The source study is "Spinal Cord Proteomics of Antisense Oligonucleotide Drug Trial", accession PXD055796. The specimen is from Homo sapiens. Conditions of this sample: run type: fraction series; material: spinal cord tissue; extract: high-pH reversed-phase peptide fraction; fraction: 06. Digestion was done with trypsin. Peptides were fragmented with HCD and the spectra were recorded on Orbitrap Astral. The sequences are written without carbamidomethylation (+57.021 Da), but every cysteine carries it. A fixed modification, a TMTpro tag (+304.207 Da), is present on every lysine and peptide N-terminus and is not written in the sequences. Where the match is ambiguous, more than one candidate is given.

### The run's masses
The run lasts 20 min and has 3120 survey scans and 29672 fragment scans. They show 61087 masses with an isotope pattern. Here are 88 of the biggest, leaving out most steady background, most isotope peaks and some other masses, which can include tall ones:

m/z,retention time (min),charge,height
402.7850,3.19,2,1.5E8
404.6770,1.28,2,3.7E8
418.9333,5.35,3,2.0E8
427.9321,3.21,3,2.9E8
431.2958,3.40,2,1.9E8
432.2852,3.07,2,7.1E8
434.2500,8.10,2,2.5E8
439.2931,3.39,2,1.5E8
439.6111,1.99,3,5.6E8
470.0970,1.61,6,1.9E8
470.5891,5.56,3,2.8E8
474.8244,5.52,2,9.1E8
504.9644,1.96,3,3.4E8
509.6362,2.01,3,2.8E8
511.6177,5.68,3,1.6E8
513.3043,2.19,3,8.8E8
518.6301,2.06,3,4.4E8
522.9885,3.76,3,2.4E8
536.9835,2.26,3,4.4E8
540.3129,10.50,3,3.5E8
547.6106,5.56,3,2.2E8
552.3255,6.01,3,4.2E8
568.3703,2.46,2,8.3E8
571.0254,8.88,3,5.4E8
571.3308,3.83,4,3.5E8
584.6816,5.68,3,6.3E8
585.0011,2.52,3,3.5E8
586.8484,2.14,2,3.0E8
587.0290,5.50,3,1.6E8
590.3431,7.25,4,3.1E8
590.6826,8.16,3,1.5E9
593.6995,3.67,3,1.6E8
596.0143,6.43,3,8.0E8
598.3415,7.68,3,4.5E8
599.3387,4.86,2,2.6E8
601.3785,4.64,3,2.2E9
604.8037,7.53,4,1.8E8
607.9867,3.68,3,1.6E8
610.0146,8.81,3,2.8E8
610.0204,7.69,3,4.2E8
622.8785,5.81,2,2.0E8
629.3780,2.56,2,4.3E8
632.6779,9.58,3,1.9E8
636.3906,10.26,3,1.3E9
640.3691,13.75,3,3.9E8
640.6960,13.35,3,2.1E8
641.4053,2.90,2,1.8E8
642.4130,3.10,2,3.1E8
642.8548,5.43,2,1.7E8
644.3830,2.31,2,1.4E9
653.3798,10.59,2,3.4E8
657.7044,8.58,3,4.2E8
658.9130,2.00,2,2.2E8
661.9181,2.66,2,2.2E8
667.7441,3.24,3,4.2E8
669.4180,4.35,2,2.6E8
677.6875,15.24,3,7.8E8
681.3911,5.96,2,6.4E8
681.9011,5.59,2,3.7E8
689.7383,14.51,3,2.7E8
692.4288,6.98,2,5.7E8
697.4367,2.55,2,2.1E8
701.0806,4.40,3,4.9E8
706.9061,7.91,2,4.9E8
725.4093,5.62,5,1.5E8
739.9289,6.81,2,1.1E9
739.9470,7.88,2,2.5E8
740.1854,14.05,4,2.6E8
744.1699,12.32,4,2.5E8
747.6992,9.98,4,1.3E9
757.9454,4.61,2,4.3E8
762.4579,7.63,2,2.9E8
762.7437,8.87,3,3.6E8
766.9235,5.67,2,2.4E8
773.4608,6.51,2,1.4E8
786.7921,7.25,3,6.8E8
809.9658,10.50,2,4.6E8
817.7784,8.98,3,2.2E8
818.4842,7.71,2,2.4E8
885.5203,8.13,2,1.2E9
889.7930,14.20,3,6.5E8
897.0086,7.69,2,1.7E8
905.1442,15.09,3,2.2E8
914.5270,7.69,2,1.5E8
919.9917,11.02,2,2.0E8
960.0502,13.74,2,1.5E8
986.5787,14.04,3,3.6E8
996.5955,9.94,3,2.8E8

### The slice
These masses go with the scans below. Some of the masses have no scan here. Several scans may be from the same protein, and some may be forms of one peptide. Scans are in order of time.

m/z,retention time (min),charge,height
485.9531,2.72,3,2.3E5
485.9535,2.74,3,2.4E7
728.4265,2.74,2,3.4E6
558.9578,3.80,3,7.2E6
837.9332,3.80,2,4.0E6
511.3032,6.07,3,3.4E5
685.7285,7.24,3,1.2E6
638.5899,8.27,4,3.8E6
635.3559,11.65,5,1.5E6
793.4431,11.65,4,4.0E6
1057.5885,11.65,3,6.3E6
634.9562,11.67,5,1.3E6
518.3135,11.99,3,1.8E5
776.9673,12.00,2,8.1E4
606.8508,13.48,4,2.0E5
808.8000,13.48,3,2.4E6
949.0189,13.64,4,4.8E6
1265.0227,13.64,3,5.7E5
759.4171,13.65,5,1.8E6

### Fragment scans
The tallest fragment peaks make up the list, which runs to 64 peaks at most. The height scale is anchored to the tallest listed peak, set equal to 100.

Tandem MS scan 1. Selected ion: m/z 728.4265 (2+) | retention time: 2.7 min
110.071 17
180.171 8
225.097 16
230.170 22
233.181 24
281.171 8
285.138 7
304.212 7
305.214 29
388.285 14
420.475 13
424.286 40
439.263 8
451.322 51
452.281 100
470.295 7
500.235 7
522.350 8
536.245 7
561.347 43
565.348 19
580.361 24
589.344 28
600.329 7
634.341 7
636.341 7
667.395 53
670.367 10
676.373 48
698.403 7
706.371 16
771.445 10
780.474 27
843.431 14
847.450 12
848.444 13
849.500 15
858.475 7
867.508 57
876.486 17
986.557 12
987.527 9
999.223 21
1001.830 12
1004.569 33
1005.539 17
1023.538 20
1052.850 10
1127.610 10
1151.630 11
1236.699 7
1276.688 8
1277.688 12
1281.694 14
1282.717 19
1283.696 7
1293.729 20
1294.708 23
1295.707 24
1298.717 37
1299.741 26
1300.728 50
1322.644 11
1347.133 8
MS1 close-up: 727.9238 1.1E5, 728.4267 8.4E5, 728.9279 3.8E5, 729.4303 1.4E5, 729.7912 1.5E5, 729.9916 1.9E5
Possible peptides:
  FHSLSEK - near certain, 99%
From: Thioredoxin (TXN, P10599)
Ions assigned:
110.071 17 immonium H
180.171 8 ?
225.097 16 HS internal
230.170 22 ?
233.181 24 ?
281.171 8 ?
285.138 7 ?
304.212 7 ?
305.214 29 intact tag
388.285 14 ?
420.475 13 ?
424.286 40 a1
439.263 8 ?
451.322 51 y1
452.281 100 b1
470.295 7 ?
500.235 7 ?
522.350 8 ?
536.245 7 ?
561.347 43 a2
565.348 19 ?
580.361 24 y2
589.344 28 b2
600.329 7 ?
634.341 7 ?
636.341 7 ?
667.395 53 y3
670.367 10 ?
676.373 48 b3
698.403 7 ?
706.371 16 ?
771.445 10 b4-H2O
780.474 27 y4
843.431 14 ?
847.450 12 ?
848.444 13 ?
849.500 15 y5-H2O
858.475 7 b5-H2O
867.508 57 y5
876.486 17 b5
986.557 12 y6-H2O
987.527 9 b6-H2O
999.223 21 ?
1001.830 12 ?
1004.569 33 y6
1005.539 17 b6
1023.538 20 ?
1052.850 10 ?
1127.610 10 ?
1151.630 11 ?
1236.699 7 ?
1276.688 8 ?
1277.688 12 ?
1281.694 14 ?
1282.717 19 ?
1283.696 7 ?
1293.729 20 ?
1294.708 23 ?
1295.707 24 ?
1298.717 37 ?
1299.741 26 ?
1300.728 50 ?
1322.644 11 ?
1347.133 8 ?

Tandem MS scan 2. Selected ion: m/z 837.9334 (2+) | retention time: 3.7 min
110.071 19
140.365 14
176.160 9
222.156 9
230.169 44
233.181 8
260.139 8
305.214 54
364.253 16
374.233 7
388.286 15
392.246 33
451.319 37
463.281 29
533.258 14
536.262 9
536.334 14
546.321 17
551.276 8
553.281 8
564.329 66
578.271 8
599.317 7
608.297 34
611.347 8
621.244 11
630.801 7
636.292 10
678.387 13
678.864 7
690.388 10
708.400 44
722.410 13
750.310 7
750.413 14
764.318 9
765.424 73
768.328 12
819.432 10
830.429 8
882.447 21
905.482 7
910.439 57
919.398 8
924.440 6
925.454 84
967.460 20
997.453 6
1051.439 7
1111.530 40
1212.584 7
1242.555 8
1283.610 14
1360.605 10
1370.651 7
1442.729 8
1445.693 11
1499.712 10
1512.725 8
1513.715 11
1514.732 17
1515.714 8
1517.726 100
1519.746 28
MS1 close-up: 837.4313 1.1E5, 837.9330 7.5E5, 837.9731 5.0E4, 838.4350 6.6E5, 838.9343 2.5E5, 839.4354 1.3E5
Possible peptides:
  SATWCGPCK - near certain, 99%
From: Thioredoxin (TXN, P10599)
Ions assigned:
110.071 19 ?
140.365 14 ?
176.160 9 ?
222.156 9 ?
230.169 44 ?
233.181 8 ?
260.139 8 ?
305.214 54 intact tag
364.253 16 a1
374.233 7 ?
388.286 15 ?
392.246 33 b1
451.319 37 y1
463.281 29 b2
533.258 14 ?
536.262 9 ?
536.334 14 a3
546.321 17 b3-H2O
551.276 8 ?
553.281 8 ?
564.329 66 b3
578.271 8 ?
599.317 7 ?
608.297 34 ?
611.347 8 y2
621.244 11 ?
630.801 7 ?
636.292 10 ?
678.387 13 ?
678.864 7 ?
690.388 10 y3-H2O
708.400 44 y3
722.410 13 a4
750.310 7 ?
750.413 14 b4
764.318 9 ?
765.424 73 y4
768.328 12 ?
819.432 10 ?
830.429 8 ?
882.447 21 a5
905.482 7 ?
910.439 57 b5
919.398 8 ?
924.440 6 ?
925.454 84 y5
967.460 20 b6
997.453 6 ?
1051.439 7 ?
1111.530 40 y6
1212.584 7 y7
1242.555 8 ?
1283.610 14 y8
1360.605 10 ?
1370.651 7 ?
1442.729 8 ?
1445.693 11 ?
1499.712 10 ?
1512.725 8 ?
1513.715 11 ?
1514.732 17 ?
1515.714 8 ?
1517.726 100 ?
1519.746 28 ?

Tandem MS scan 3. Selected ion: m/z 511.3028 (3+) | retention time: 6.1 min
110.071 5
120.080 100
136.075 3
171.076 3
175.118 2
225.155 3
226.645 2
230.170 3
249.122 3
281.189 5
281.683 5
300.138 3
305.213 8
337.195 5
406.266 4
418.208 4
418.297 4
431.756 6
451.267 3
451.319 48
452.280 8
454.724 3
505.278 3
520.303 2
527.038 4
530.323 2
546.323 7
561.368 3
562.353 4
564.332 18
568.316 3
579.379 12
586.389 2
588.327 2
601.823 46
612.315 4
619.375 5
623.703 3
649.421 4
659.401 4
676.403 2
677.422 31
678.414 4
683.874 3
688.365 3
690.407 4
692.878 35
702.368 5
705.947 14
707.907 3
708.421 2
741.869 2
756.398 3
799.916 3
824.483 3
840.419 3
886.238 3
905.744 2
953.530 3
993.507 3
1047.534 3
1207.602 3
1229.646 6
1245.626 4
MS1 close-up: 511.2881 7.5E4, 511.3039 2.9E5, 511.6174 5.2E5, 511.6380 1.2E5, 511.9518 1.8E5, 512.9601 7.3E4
Possible peptides:
  TASLFEQK - near certain, 99%
From: Myoferlin (MYOF, Q9NZM1)
Ions assigned:
110.071 5 ?
120.080 100 immonium F
136.075 3 ?
171.076 3 ?
175.118 2 ?
225.155 3 ?
226.645 2 ?
230.170 3 ?
249.122 3 ?
281.189 5 ?
281.683 5 y2-NH3 2+
300.138 3 ?
305.213 8 intact tag
337.195 5 ?
406.266 4 b1
418.208 4 ?
418.297 4 ?
431.756 6 ?
451.267 3 ?
451.319 48 y1
452.280 8 ?
454.724 3 ?
505.278 3 ?
520.303 2 ?
527.038 4 ?
530.323 2 ?
546.323 7 b3-H2O
561.368 3 y2-H2O
562.353 4 y2-NH3
564.332 18 b3
568.316 3 ?
579.379 12 y2
586.389 2 ?
588.327 2 ?
601.823 46 ?
612.315 4 ?
619.375 5 ?
623.703 3 ?
649.421 4 a4
659.401 4 b4-H2O
676.403 2 ?
677.422 31 b4
678.414 4 ?
683.874 3 ?
688.365 3 ?
690.407 4 y3-H2O
692.878 35 ?
702.368 5 ?
705.947 14 ?
707.907 3 ?
708.421 2 y3
741.869 2 ?
756.398 3 ?
799.916 3 ?
824.483 3 b5
840.419 3 ?
886.238 3 ?
905.744 2 ?
953.530 3 b6
993.507 3 ?
1047.534 3 ?
1207.602 3 ?
1229.646 6 ?
1245.626 4 ?

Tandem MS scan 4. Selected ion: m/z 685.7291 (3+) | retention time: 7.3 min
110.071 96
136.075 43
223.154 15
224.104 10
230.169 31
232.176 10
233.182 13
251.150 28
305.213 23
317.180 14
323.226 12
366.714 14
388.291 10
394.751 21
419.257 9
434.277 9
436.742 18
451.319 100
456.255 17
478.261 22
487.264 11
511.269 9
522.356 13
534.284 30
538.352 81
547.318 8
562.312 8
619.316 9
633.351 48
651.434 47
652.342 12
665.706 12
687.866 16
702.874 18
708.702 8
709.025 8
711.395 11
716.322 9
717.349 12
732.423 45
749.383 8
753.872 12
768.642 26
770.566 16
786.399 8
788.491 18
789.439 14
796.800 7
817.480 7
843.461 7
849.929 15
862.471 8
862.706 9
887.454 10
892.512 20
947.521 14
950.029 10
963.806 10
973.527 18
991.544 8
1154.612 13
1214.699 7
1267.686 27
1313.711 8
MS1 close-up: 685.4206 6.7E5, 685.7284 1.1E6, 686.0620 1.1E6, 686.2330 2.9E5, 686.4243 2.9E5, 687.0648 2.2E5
Possible peptides:
  NDVVGTTYLHLSK - near certain, 99%
From: Myoferlin (MYOF, Q9NZM1)
Ions assigned:
110.071 96 immonium H
136.075 43 immonium Y
223.154 15 LH-CO internal
224.104 10 ?
230.169 31 ?
232.176 10 ?
233.182 13 ?
251.150 28 LH internal
305.213 23 intact tag
317.180 14 ?
323.226 12 ?
366.714 14 ?
388.291 10 ?
394.751 21 y4 2+
419.257 9 b1
434.277 9 ?
436.742 18 ?
451.319 100 y1
456.255 17 ?
478.261 22 ?
487.264 11 ?
511.269 9 ?
522.356 13 ?
534.284 30 b2
538.352 81 y2
547.318 8 ?
562.312 8 ?
619.316 9 ?
633.351 48 b3
651.434 47 y3
652.342 12 ?
665.706 12 ?
687.866 16 ?
702.874 18 b10 2+
708.702 8 ?
709.025 8 ?
711.395 11 ?
716.322 9 ?
717.349 12 ?
732.423 45 b4
749.383 8 ?
753.872 12 ?
768.642 26 ?
770.566 16 ?
786.399 8 ?
788.491 18 y4
789.439 14 b5
796.800 7 ?
817.480 7 ?
843.461 7 ?
849.929 15 ?
862.471 8 ?
862.706 9 ?
887.454 10 ?
892.512 20 ?
947.521 14 ?
950.029 10 ?
963.806 10 ?
973.527 18 b7-H2O
991.544 8 b7
1154.612 13 b8
1214.699 7 ?
1267.686 27 b9
1313.711 8 ?

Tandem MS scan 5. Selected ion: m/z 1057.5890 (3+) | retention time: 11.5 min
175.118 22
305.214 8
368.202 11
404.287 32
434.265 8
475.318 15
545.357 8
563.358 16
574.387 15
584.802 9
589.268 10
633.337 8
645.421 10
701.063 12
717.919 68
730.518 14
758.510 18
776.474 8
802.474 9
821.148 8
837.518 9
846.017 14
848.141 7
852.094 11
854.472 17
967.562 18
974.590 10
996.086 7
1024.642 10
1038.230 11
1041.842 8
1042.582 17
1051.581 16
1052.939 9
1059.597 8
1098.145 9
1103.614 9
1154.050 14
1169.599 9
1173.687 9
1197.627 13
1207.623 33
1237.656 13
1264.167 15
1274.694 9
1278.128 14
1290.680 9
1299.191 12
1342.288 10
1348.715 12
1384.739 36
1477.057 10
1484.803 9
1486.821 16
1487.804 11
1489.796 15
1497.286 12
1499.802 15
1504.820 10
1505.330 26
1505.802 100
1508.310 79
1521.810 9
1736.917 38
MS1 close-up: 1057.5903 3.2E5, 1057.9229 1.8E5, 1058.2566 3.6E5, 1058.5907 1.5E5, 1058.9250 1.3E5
Possible peptides:
  VAVAIPNRPPDAVLTDTTSLNQAALYR - very likely, 90%
From: Peroxisomal multifunctional enzyme type 2 (HSD17B4, P51659)
Ions assigned:
175.118 22 y1
305.214 8 intact tag
368.202 11 PNR internal
404.287 32 b1
434.265 8 ?
475.318 15 b2
545.357 8 ?
563.358 16 b8 2+
574.387 15 b3
584.802 9 ?
589.268 10 ?
633.337 8 ?
645.421 10 b4
701.063 12 ?
717.919 68 b11 2+
730.518 14 a5
758.510 18 b5
776.474 8 ?
802.474 9 ?
821.148 8 ?
837.518 9 ?
846.017 14 ?
848.141 7 ?
852.094 11 ?
854.472 17 ?
967.562 18 b16 2+
974.590 10 ?
996.086 7 ?
1024.642 10 ?
1038.230 11 ?
1041.842 8 ?
1042.582 17 ?
1051.581 16 precursor-H2O 3+
1052.939 9 ?
1059.597 8 b18-H2O 2+
1098.145 9 ?
1103.614 9 b19-NH3 2+
1154.050 14 ?
1169.599 9 ?
1173.687 9 ?
1197.627 13 ?
1207.623 33 ?
1237.656 13 y11
1264.167 15 ?
1274.694 9 ?
1278.128 14 ?
1290.680 9 y24-NH3 2+
1299.191 12 y24 2+
1342.288 10 ?
1348.715 12 y25 2+
1384.739 36 ?
1477.057 10 ?
1484.803 9 ?
1486.821 16 ?
1487.804 11 ?
1489.796 15 b26-H2O 2+
1497.286 12 ?
1499.802 15 ?
1504.820 10 ?
1505.330 26 ?
1505.802 100 ?
1508.310 79 ?
1521.810 9 ?
1736.917 38 y16

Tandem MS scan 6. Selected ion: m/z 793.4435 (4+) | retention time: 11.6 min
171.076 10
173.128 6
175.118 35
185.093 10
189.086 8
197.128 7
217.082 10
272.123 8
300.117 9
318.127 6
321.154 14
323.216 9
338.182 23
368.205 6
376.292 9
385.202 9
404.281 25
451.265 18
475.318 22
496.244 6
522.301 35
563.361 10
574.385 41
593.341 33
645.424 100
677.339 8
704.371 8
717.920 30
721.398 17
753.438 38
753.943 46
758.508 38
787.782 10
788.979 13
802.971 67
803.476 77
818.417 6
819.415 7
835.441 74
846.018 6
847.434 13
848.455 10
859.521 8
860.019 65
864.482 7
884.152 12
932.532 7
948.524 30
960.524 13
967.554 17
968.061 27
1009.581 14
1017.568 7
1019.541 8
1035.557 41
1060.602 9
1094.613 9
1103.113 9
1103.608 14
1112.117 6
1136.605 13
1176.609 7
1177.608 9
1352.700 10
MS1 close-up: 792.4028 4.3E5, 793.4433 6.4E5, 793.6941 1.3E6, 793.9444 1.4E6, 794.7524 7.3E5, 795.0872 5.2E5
Same neutral mass as scan 5, in a different charge state and at about the same time. Shared peaks include that scan's b2, b3, b4, b5, b8 2+, b11 2+, b16 2+ and y1.
Possible peptides:
  VAVAIPNRPPDAVLTDTTSLNQAALYR - near certain, 99%
From: Peroxisomal multifunctional enzyme type 2 (HSD17B4, P51659)
Ions assigned:
171.076 10 TS-H2O internal
173.128 6 ?
175.118 35 y1
185.093 10 ?
189.086 8 TS internal
197.128 7 ?
217.082 10 TD internal
272.123 8 ?
300.117 9 TDT-H2O internal
318.127 6 TDT internal
321.154 14 y2-NH3
323.216 9 ?
338.182 23 y2
368.205 6 PNR internal
376.292 9 a1
385.202 9 ?
404.281 25 b1
451.265 18 y3
475.318 22 b2
496.244 6 ?
522.301 35 y4
563.361 10 b8 2+
574.385 41 b3
593.341 33 y5
645.424 100 b4
677.339 8 PNRPPD internal
704.371 8 y6-NH3
717.920 30 b11 2+
721.398 17 y6
753.438 38 b12 2+
753.943 46 b12 2+ isotope
758.508 38 b5
787.782 10 ?
788.979 13 ?
802.971 67 b13 2+
803.476 77 b13 2+ isotope
818.417 6 y7-NH3
819.415 7 ?
835.441 74 y7
846.018 6 ?
847.434 13 ?
848.455 10 ?
859.521 8 b14 2+
860.019 65 ?
864.482 7 ?
884.152 12 ?
932.532 7 ?
948.524 30 y8
960.524 13 ?
967.554 17 b16 2+
968.061 27 b16 2+ isotope
1009.581 14 ?
1017.568 7 ?
1019.541 8 ?
1035.557 41 y9
1060.602 9 ?
1094.613 9 ?
1103.113 9 b19-H2O 2+
1103.608 14 b19-NH3 2+
1112.117 6 b19 2+
1136.605 13 y10
1176.609 7 ?
1177.608 9 ?
1352.700 10 ?

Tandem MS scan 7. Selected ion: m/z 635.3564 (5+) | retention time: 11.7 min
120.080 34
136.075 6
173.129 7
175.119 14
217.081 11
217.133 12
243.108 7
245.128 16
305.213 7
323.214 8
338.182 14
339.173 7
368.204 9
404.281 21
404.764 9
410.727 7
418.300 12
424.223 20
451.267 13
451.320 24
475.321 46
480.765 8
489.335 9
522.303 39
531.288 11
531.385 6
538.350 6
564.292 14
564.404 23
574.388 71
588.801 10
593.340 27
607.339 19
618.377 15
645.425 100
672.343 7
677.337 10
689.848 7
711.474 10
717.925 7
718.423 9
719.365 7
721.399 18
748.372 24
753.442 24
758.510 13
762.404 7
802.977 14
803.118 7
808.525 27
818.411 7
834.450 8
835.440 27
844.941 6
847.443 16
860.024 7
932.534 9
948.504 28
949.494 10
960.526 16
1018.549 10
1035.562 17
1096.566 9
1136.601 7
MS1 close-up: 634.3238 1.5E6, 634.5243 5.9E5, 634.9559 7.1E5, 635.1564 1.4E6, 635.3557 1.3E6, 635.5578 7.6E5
Possible peptides:
  VAVAIPNRPPDAVLTDTTSLNQAALYR isolated at M+2 - near certain, 99%
From: Peroxisomal multifunctional enzyme type 2 (HSD17B4, P51659)
Ions assigned:
120.080 34 ?
136.075 6 immonium Y
173.129 7 ?
175.119 14 y1
217.081 11 TD internal
217.133 12 ?
243.108 7 NQ internal
245.128 16 ?
305.213 7 intact tag
323.214 8 ?
338.182 14 y2
339.173 7 ?
368.204 9 PNR internal
404.281 21 b1
404.764 9 ?
410.727 7 ?
418.300 12 ?
424.223 20 ?
451.267 13 y3
451.320 24 ?
475.321 46 b2
480.765 8 ?
489.335 9 ?
522.303 39 y4
531.288 11 ?
531.385 6 ?
538.350 6 ?
564.292 14 ?
564.404 23 ?
574.388 71 b3
588.801 10 ?
593.340 27 y5
607.339 19 ?
618.377 15 ?
645.425 100 b4
672.343 7 ?
677.337 10 PNRPPD internal
689.848 7 ?
711.474 10 ?
717.925 7 b11 2+
718.423 9 b11 2+ isotope
719.365 7 ?
721.399 18 y6
748.372 24 ?
753.442 24 b12 2+
758.510 13 b5
762.404 7 ?
802.977 14 b13 2+
803.118 7 ?
808.525 27 ?
818.411 7 y7-NH3
834.450 8 ?
835.440 27 y7
844.941 6 ?
847.443 16 ?
860.024 7 ?
932.534 9 ?
948.504 28 ?
949.494 10 ?
960.526 16 ?
1018.549 10 ?
1035.562 17 y9
1096.566 9 ?
1136.601 7 y10

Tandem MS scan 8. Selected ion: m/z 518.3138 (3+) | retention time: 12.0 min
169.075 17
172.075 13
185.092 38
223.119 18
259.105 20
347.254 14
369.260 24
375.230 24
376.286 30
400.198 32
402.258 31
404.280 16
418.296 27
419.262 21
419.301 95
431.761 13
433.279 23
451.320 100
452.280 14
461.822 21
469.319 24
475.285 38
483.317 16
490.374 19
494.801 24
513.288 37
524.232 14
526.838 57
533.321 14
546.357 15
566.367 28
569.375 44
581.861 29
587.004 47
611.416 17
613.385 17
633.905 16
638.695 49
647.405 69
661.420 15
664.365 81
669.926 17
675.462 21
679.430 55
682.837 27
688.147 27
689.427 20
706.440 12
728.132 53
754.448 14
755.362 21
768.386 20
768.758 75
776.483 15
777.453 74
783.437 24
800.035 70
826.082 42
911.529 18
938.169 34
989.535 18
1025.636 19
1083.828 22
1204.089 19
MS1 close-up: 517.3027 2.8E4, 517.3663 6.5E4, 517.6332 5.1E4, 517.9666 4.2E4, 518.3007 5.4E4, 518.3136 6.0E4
Possible peptides:
  LDMIPDLK - near certain, 99%
From: Myoferlin (MYOF, Q9NZM1)
Ions assigned:
169.075 17 ?
172.075 13 ?
185.092 38 ?
223.119 18 ?
259.105 20 ?
347.254 14 ?
369.260 24 ?
375.230 24 ?
376.286 30 ?
400.198 32 ?
402.258 31 ?
404.280 16 ?
418.296 27 b1
419.262 21 ?
419.301 95 ?
431.761 13 ?
433.279 23 ?
451.320 100 y1
452.280 14 ?
461.822 21 ?
469.319 24 ?
475.285 38 ?
483.317 16 ?
490.374 19 ?
494.801 24 ?
513.288 37 ?
524.232 14 ?
526.838 57 ?
533.321 14 b2
546.357 15 ?
566.367 28 ?
569.375 44 ?
581.861 29 ?
587.004 47 ?
611.416 17 ?
613.385 17 ?
633.905 16 ?
638.695 49 ?
647.405 69 ?
661.420 15 y3-H2O
664.365 81 b3
669.926 17 ?
675.462 21 ?
679.430 55 y3
682.837 27 ?
688.147 27 ?
689.427 20 ?
706.440 12 ?
728.132 53 ?
754.448 14 ?
755.362 21 ?
768.386 20 ?
768.758 75 ?
776.483 15 y4
777.453 74 b4
783.437 24 ?
800.035 70 ?
826.082 42 ?
911.529 18 ?
938.169 34 ?
989.535 18 b6
1025.636 19 ?
1083.828 22 ?
1204.089 19 ?

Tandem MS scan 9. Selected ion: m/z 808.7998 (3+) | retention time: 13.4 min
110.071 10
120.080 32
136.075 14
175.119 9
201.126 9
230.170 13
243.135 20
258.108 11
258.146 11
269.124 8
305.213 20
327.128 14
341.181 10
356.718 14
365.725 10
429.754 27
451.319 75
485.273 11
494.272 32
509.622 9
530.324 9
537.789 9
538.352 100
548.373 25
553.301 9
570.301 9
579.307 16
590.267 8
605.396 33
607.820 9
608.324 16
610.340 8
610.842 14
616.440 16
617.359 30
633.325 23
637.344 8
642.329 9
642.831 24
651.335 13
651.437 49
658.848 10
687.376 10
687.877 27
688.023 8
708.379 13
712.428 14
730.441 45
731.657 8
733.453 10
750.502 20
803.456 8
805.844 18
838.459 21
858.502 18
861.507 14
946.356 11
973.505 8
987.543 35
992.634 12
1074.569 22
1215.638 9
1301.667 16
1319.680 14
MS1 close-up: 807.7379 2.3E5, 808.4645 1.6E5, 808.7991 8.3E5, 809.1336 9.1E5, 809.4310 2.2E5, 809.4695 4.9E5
Possible peptides:
  PQSIQESTGSIIEVLSK - near certain, 99%
From: Peroxisomal multifunctional enzyme type 2 (HSD17B4, P51659)
Ions assigned:
110.071 10 ?
120.080 32 ?
136.075 14 ?
175.119 9 ?
201.126 9 ?
230.170 13 ?
243.135 20 ?
258.108 11 ?
258.146 11 GSI internal
269.124 8 ?
305.213 20 intact tag
327.128 14 ?
341.181 10 ?
356.718 14 ?
365.725 10 ?
429.754 27 ?
451.319 75 y1
485.273 11 ?
494.272 32 ?
509.622 9 ?
530.324 9 b2
537.789 9 ?
538.352 100 y2
548.373 25 ?
553.301 9 ?
570.301 9 ?
579.307 16 ?
590.267 8 ?
605.396 33 ?
607.820 9 ?
608.324 16 ?
610.340 8 ?
610.842 14 ?
616.440 16 ?
617.359 30 b3
633.325 23 ?
637.344 8 ?
642.329 9 ?
642.831 24 ?
651.335 13 ?
651.437 49 y3
658.848 10 ?
687.376 10 ?
687.877 27 ?
688.023 8 ?
708.379 13 ?
712.428 14 b4-H2O
730.441 45 b4
731.657 8 ?
733.453 10 ?
750.502 20 y4
803.456 8 ?
805.844 18 ?
838.459 21 ?
858.502 18 b5
861.507 14 ?
946.356 11 ?
973.505 8 ?
987.543 35 b6
992.634 12 y6
1074.569 22 b7
1215.638 9 ?
1301.667 16 b10-H2O
1319.680 14 b10

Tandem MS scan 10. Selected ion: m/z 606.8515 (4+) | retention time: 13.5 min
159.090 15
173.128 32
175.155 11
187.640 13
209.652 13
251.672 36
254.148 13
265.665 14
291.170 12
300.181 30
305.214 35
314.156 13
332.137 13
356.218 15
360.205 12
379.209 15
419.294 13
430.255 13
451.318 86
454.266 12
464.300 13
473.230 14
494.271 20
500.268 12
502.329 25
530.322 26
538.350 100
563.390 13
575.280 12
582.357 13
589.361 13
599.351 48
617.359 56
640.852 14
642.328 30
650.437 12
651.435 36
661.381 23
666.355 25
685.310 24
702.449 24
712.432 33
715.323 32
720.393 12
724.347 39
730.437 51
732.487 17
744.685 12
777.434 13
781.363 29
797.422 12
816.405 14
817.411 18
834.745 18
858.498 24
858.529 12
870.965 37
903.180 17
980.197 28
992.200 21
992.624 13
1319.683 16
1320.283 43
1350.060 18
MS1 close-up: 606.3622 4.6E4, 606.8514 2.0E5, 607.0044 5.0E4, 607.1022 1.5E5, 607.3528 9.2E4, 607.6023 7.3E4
The same neutral mass as scan 9, at another charge and at about the same time. The peaks in common include that scan's b3, b4, b5, b10, y1, y2, y3 and y6.
Possible peptides:
  PQSIQESTGSIIEVLSK - near certain, 99%
From: Peroxisomal multifunctional enzyme type 2 (HSD17B4, P51659)
Ions assigned:
159.090 15 ?
173.128 32 ?
175.155 11 ?
187.640 13 ?
209.652 13 ?
251.672 36 ?
254.148 13 ?
265.665 14 ?
291.170 12 ?
300.181 30 ?
305.214 35 intact tag
314.156 13 ?
332.137 13 ?
356.218 15 IIE internal
360.205 12 ?
379.209 15 ?
419.294 13 ?
430.255 13 ?
451.318 86 y1
454.266 12 ?
464.300 13 ?
473.230 14 ?
494.271 20 ?
500.268 12 ?
502.329 25 a2
530.322 26 b2
538.350 100 y2
563.390 13 ?
575.280 12 ?
582.357 13 ?
589.361 13 a3
599.351 48 b3-H2O
617.359 56 b3
640.852 14 ?
642.328 30 ?
650.437 12 ?
651.435 36 y3
661.381 23 ?
666.355 25 ?
685.310 24 ?
702.449 24 a4
712.432 33 b4-H2O
715.323 32 ?
720.393 12 ?
724.347 39 ?
730.437 51 b4
732.487 17 y4-H2O
744.685 12 ?
777.434 13 ?
781.363 29 ?
797.422 12 ?
816.405 14 ?
817.411 18 ?
834.745 18 ?
858.498 24 b5
858.529 12 ?
870.965 37 ?
903.180 17 ?
980.197 28 ?
992.200 21 ?
992.624 13 y6
1319.683 16 b10
1320.283 43 ?
1350.060 18 ?

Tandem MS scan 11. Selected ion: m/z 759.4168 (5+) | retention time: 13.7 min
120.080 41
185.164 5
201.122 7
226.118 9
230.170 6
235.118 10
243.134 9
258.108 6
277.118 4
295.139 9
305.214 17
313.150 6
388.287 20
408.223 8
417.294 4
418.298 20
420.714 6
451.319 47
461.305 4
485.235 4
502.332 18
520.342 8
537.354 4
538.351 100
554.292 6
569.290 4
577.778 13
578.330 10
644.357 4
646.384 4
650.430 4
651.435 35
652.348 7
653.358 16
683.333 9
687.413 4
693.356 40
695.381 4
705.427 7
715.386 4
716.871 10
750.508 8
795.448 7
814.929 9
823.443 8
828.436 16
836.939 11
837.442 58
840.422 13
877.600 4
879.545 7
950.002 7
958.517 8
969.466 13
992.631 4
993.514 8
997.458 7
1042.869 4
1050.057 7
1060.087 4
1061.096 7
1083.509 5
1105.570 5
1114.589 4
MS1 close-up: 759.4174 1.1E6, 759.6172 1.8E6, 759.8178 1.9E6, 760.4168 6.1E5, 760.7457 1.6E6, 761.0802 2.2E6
Compared with scan 9, the neutral mass is about 1368.67 Da heavier. The peaks in common include scan 9's y1, y2, y3, y4 and y6.
Possible peptides:
  ICDFENASKPQSIQESTGSIIEVLSK - near certain, 99%
From: Peroxisomal multifunctional enzyme type 2 (HSD17B4, P51659)
Ions assigned:
120.080 41 immonium F
185.164 5 ?
201.122 7 SI internal
226.118 9 PQ internal
230.170 6 ?
235.118 10 ?
243.134 9 IE internal
258.108 6 QE internal
277.118 4 FE internal
295.139 9 PQS-H2O internal
305.214 17 intact tag
313.150 6 PQS internal
388.287 20 ?
408.223 8 ?
417.294 4 ?
418.298 20 b1
420.714 6 ?
451.319 47 y1
461.305 4 ?
485.235 4 ?
502.332 18 ?
520.342 8 y2-H2O
537.354 4 ?
538.351 100 y2
554.292 6 PQSIQ internal
569.290 4 ?
577.778 13 ?
578.330 10 b2
644.357 4 ?
646.384 4 ?
650.430 4 ?
651.435 35 y3
652.348 7 ?
653.358 16 ?
683.333 9 PQSIQE internal
687.413 4 ?
693.356 40 b3
695.381 4 ?
705.427 7 ?
715.386 4 ?
716.871 10 ?
750.508 8 y4
795.448 7 ?
814.929 9 ?
823.443 8 ?
828.436 16 b9-H2O 2+
836.939 11 ?
837.442 58 b9 2+
840.422 13 b4
877.600 4 ?
879.545 7 y5
950.002 7 b11 2+
958.517 8 ?
969.466 13 b5
992.631 4 y6
993.514 8 b12 2+
997.458 7 ?
1042.869 4 ?
1050.057 7 b13 2+
1060.087 4 ?
1061.096 7 ?
1083.509 5 b6
1105.570 5 b14-NH3 2+
1114.589 4 ?

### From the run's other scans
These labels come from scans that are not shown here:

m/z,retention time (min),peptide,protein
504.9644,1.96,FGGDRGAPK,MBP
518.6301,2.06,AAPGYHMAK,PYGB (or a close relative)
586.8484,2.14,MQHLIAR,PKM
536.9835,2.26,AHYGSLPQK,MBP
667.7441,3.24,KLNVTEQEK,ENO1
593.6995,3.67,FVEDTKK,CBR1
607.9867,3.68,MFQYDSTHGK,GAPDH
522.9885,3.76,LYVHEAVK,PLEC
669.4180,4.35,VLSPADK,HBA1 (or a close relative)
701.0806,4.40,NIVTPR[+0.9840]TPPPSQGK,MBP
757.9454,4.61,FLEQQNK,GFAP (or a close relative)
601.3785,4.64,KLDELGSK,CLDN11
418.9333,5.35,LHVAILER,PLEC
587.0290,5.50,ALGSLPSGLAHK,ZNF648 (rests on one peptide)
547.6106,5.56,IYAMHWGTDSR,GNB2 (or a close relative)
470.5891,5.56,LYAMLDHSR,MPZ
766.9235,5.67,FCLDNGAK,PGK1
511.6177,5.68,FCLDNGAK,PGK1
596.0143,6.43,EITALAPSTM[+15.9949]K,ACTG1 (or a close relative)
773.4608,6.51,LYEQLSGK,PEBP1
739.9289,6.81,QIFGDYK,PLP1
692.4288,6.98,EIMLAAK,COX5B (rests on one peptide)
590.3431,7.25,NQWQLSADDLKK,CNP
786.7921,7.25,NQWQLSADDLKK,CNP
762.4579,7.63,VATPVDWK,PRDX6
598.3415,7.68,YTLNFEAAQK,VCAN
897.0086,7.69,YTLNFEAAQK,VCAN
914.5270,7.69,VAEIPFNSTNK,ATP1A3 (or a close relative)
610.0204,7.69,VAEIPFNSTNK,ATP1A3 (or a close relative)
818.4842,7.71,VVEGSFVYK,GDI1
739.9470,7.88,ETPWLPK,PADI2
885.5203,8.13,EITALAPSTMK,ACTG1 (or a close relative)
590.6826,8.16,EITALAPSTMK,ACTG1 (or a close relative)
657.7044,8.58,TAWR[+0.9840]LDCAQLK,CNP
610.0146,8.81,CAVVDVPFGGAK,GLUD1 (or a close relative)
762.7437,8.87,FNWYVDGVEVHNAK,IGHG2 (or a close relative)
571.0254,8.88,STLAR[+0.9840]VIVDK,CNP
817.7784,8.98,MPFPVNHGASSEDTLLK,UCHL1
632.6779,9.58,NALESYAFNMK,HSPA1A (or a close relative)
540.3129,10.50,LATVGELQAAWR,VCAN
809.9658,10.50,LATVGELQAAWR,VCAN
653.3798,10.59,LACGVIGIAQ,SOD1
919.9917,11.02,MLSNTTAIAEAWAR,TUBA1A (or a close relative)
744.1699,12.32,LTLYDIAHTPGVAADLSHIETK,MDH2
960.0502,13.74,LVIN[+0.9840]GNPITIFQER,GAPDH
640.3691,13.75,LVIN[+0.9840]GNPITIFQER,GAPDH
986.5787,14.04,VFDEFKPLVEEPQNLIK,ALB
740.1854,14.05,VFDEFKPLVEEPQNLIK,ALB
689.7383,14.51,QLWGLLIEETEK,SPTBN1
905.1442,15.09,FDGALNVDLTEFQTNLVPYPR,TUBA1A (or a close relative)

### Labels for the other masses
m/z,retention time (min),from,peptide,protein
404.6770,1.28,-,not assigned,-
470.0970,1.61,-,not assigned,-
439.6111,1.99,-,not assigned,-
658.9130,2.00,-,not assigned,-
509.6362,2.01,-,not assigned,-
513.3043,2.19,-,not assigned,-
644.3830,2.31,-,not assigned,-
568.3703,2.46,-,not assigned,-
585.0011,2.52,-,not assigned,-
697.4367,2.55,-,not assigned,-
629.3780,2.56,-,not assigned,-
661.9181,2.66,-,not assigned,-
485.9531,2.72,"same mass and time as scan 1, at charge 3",FHSLSEK,TXN
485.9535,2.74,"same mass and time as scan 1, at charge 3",FHSLSEK,TXN
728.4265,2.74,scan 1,FHSLSEK,TXN
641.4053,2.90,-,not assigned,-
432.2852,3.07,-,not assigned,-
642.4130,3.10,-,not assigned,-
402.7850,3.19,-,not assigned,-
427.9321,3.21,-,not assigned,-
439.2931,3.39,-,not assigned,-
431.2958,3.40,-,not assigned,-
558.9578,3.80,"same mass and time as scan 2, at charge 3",SATWCGPCK,TXN
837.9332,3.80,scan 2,SATWCGPCK,TXN
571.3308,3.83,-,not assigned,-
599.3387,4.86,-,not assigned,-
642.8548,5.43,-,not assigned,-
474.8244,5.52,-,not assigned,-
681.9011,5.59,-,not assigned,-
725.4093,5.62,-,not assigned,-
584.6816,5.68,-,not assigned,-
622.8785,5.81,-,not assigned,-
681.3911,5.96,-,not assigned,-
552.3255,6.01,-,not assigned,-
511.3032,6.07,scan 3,TASLFEQK,MYOF
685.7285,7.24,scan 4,NDVVGTTYLHLSK,MYOF
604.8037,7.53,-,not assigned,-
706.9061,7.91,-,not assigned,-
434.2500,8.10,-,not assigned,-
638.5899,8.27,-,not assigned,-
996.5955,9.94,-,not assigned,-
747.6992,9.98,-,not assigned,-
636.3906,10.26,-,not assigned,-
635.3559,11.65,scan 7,VAVAIPNRPPDAVLTDTTSLNQAALYR isolated at M+2,HSD17B4
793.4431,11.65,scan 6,VAVAIPNRPPDAVLTDTTSLNQAALYR,HSD17B4
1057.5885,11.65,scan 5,VAVAIPNRPPDAVLTDTTSLNQAALYR,HSD17B4
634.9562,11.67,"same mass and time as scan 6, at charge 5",VAVAIPNRPPDAVLTDTTSLNQAALYR,HSD17B4
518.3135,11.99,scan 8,LDMIPDLK,MYOF
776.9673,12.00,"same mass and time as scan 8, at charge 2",LDMIPDLK,MYOF
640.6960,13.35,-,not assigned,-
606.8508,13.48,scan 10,PQSIQESTGSIIEVLSK,HSD17B4
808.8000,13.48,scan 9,PQSIQESTGSIIEVLSK,HSD17B4
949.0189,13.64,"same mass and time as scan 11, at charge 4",ICDFENASKPQSIQESTGSIIEVLSK,HSD17B4
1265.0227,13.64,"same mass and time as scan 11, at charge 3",ICDFENASKPQSIQESTGSIIEVLSK,HSD17B4
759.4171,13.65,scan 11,ICDFENASKPQSIQESTGSIIEVLSK,HSD17B4
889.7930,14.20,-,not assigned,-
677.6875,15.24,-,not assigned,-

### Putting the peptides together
- Scans 1 and 2: 2 peptides of Thioredoxin (TXN, P10599). These scans cover residues 28-36 and 42-48 of its 105 residues.
- Scans 3, 4 and 8: 3 peptides of Myoferlin (MYOF, Q9NZM1). These scans cover residues 451-463, 1921-1928 and 1937-1944 of its 2061 residues.
- Scans 5, 6, 7, 9, 10 and 11: 3 peptides of Peroxisomal multifunctional enzyme type 2 (HSD17B4, P51659). These scans cover residues 276-301 and 480-506 of its 736 residues.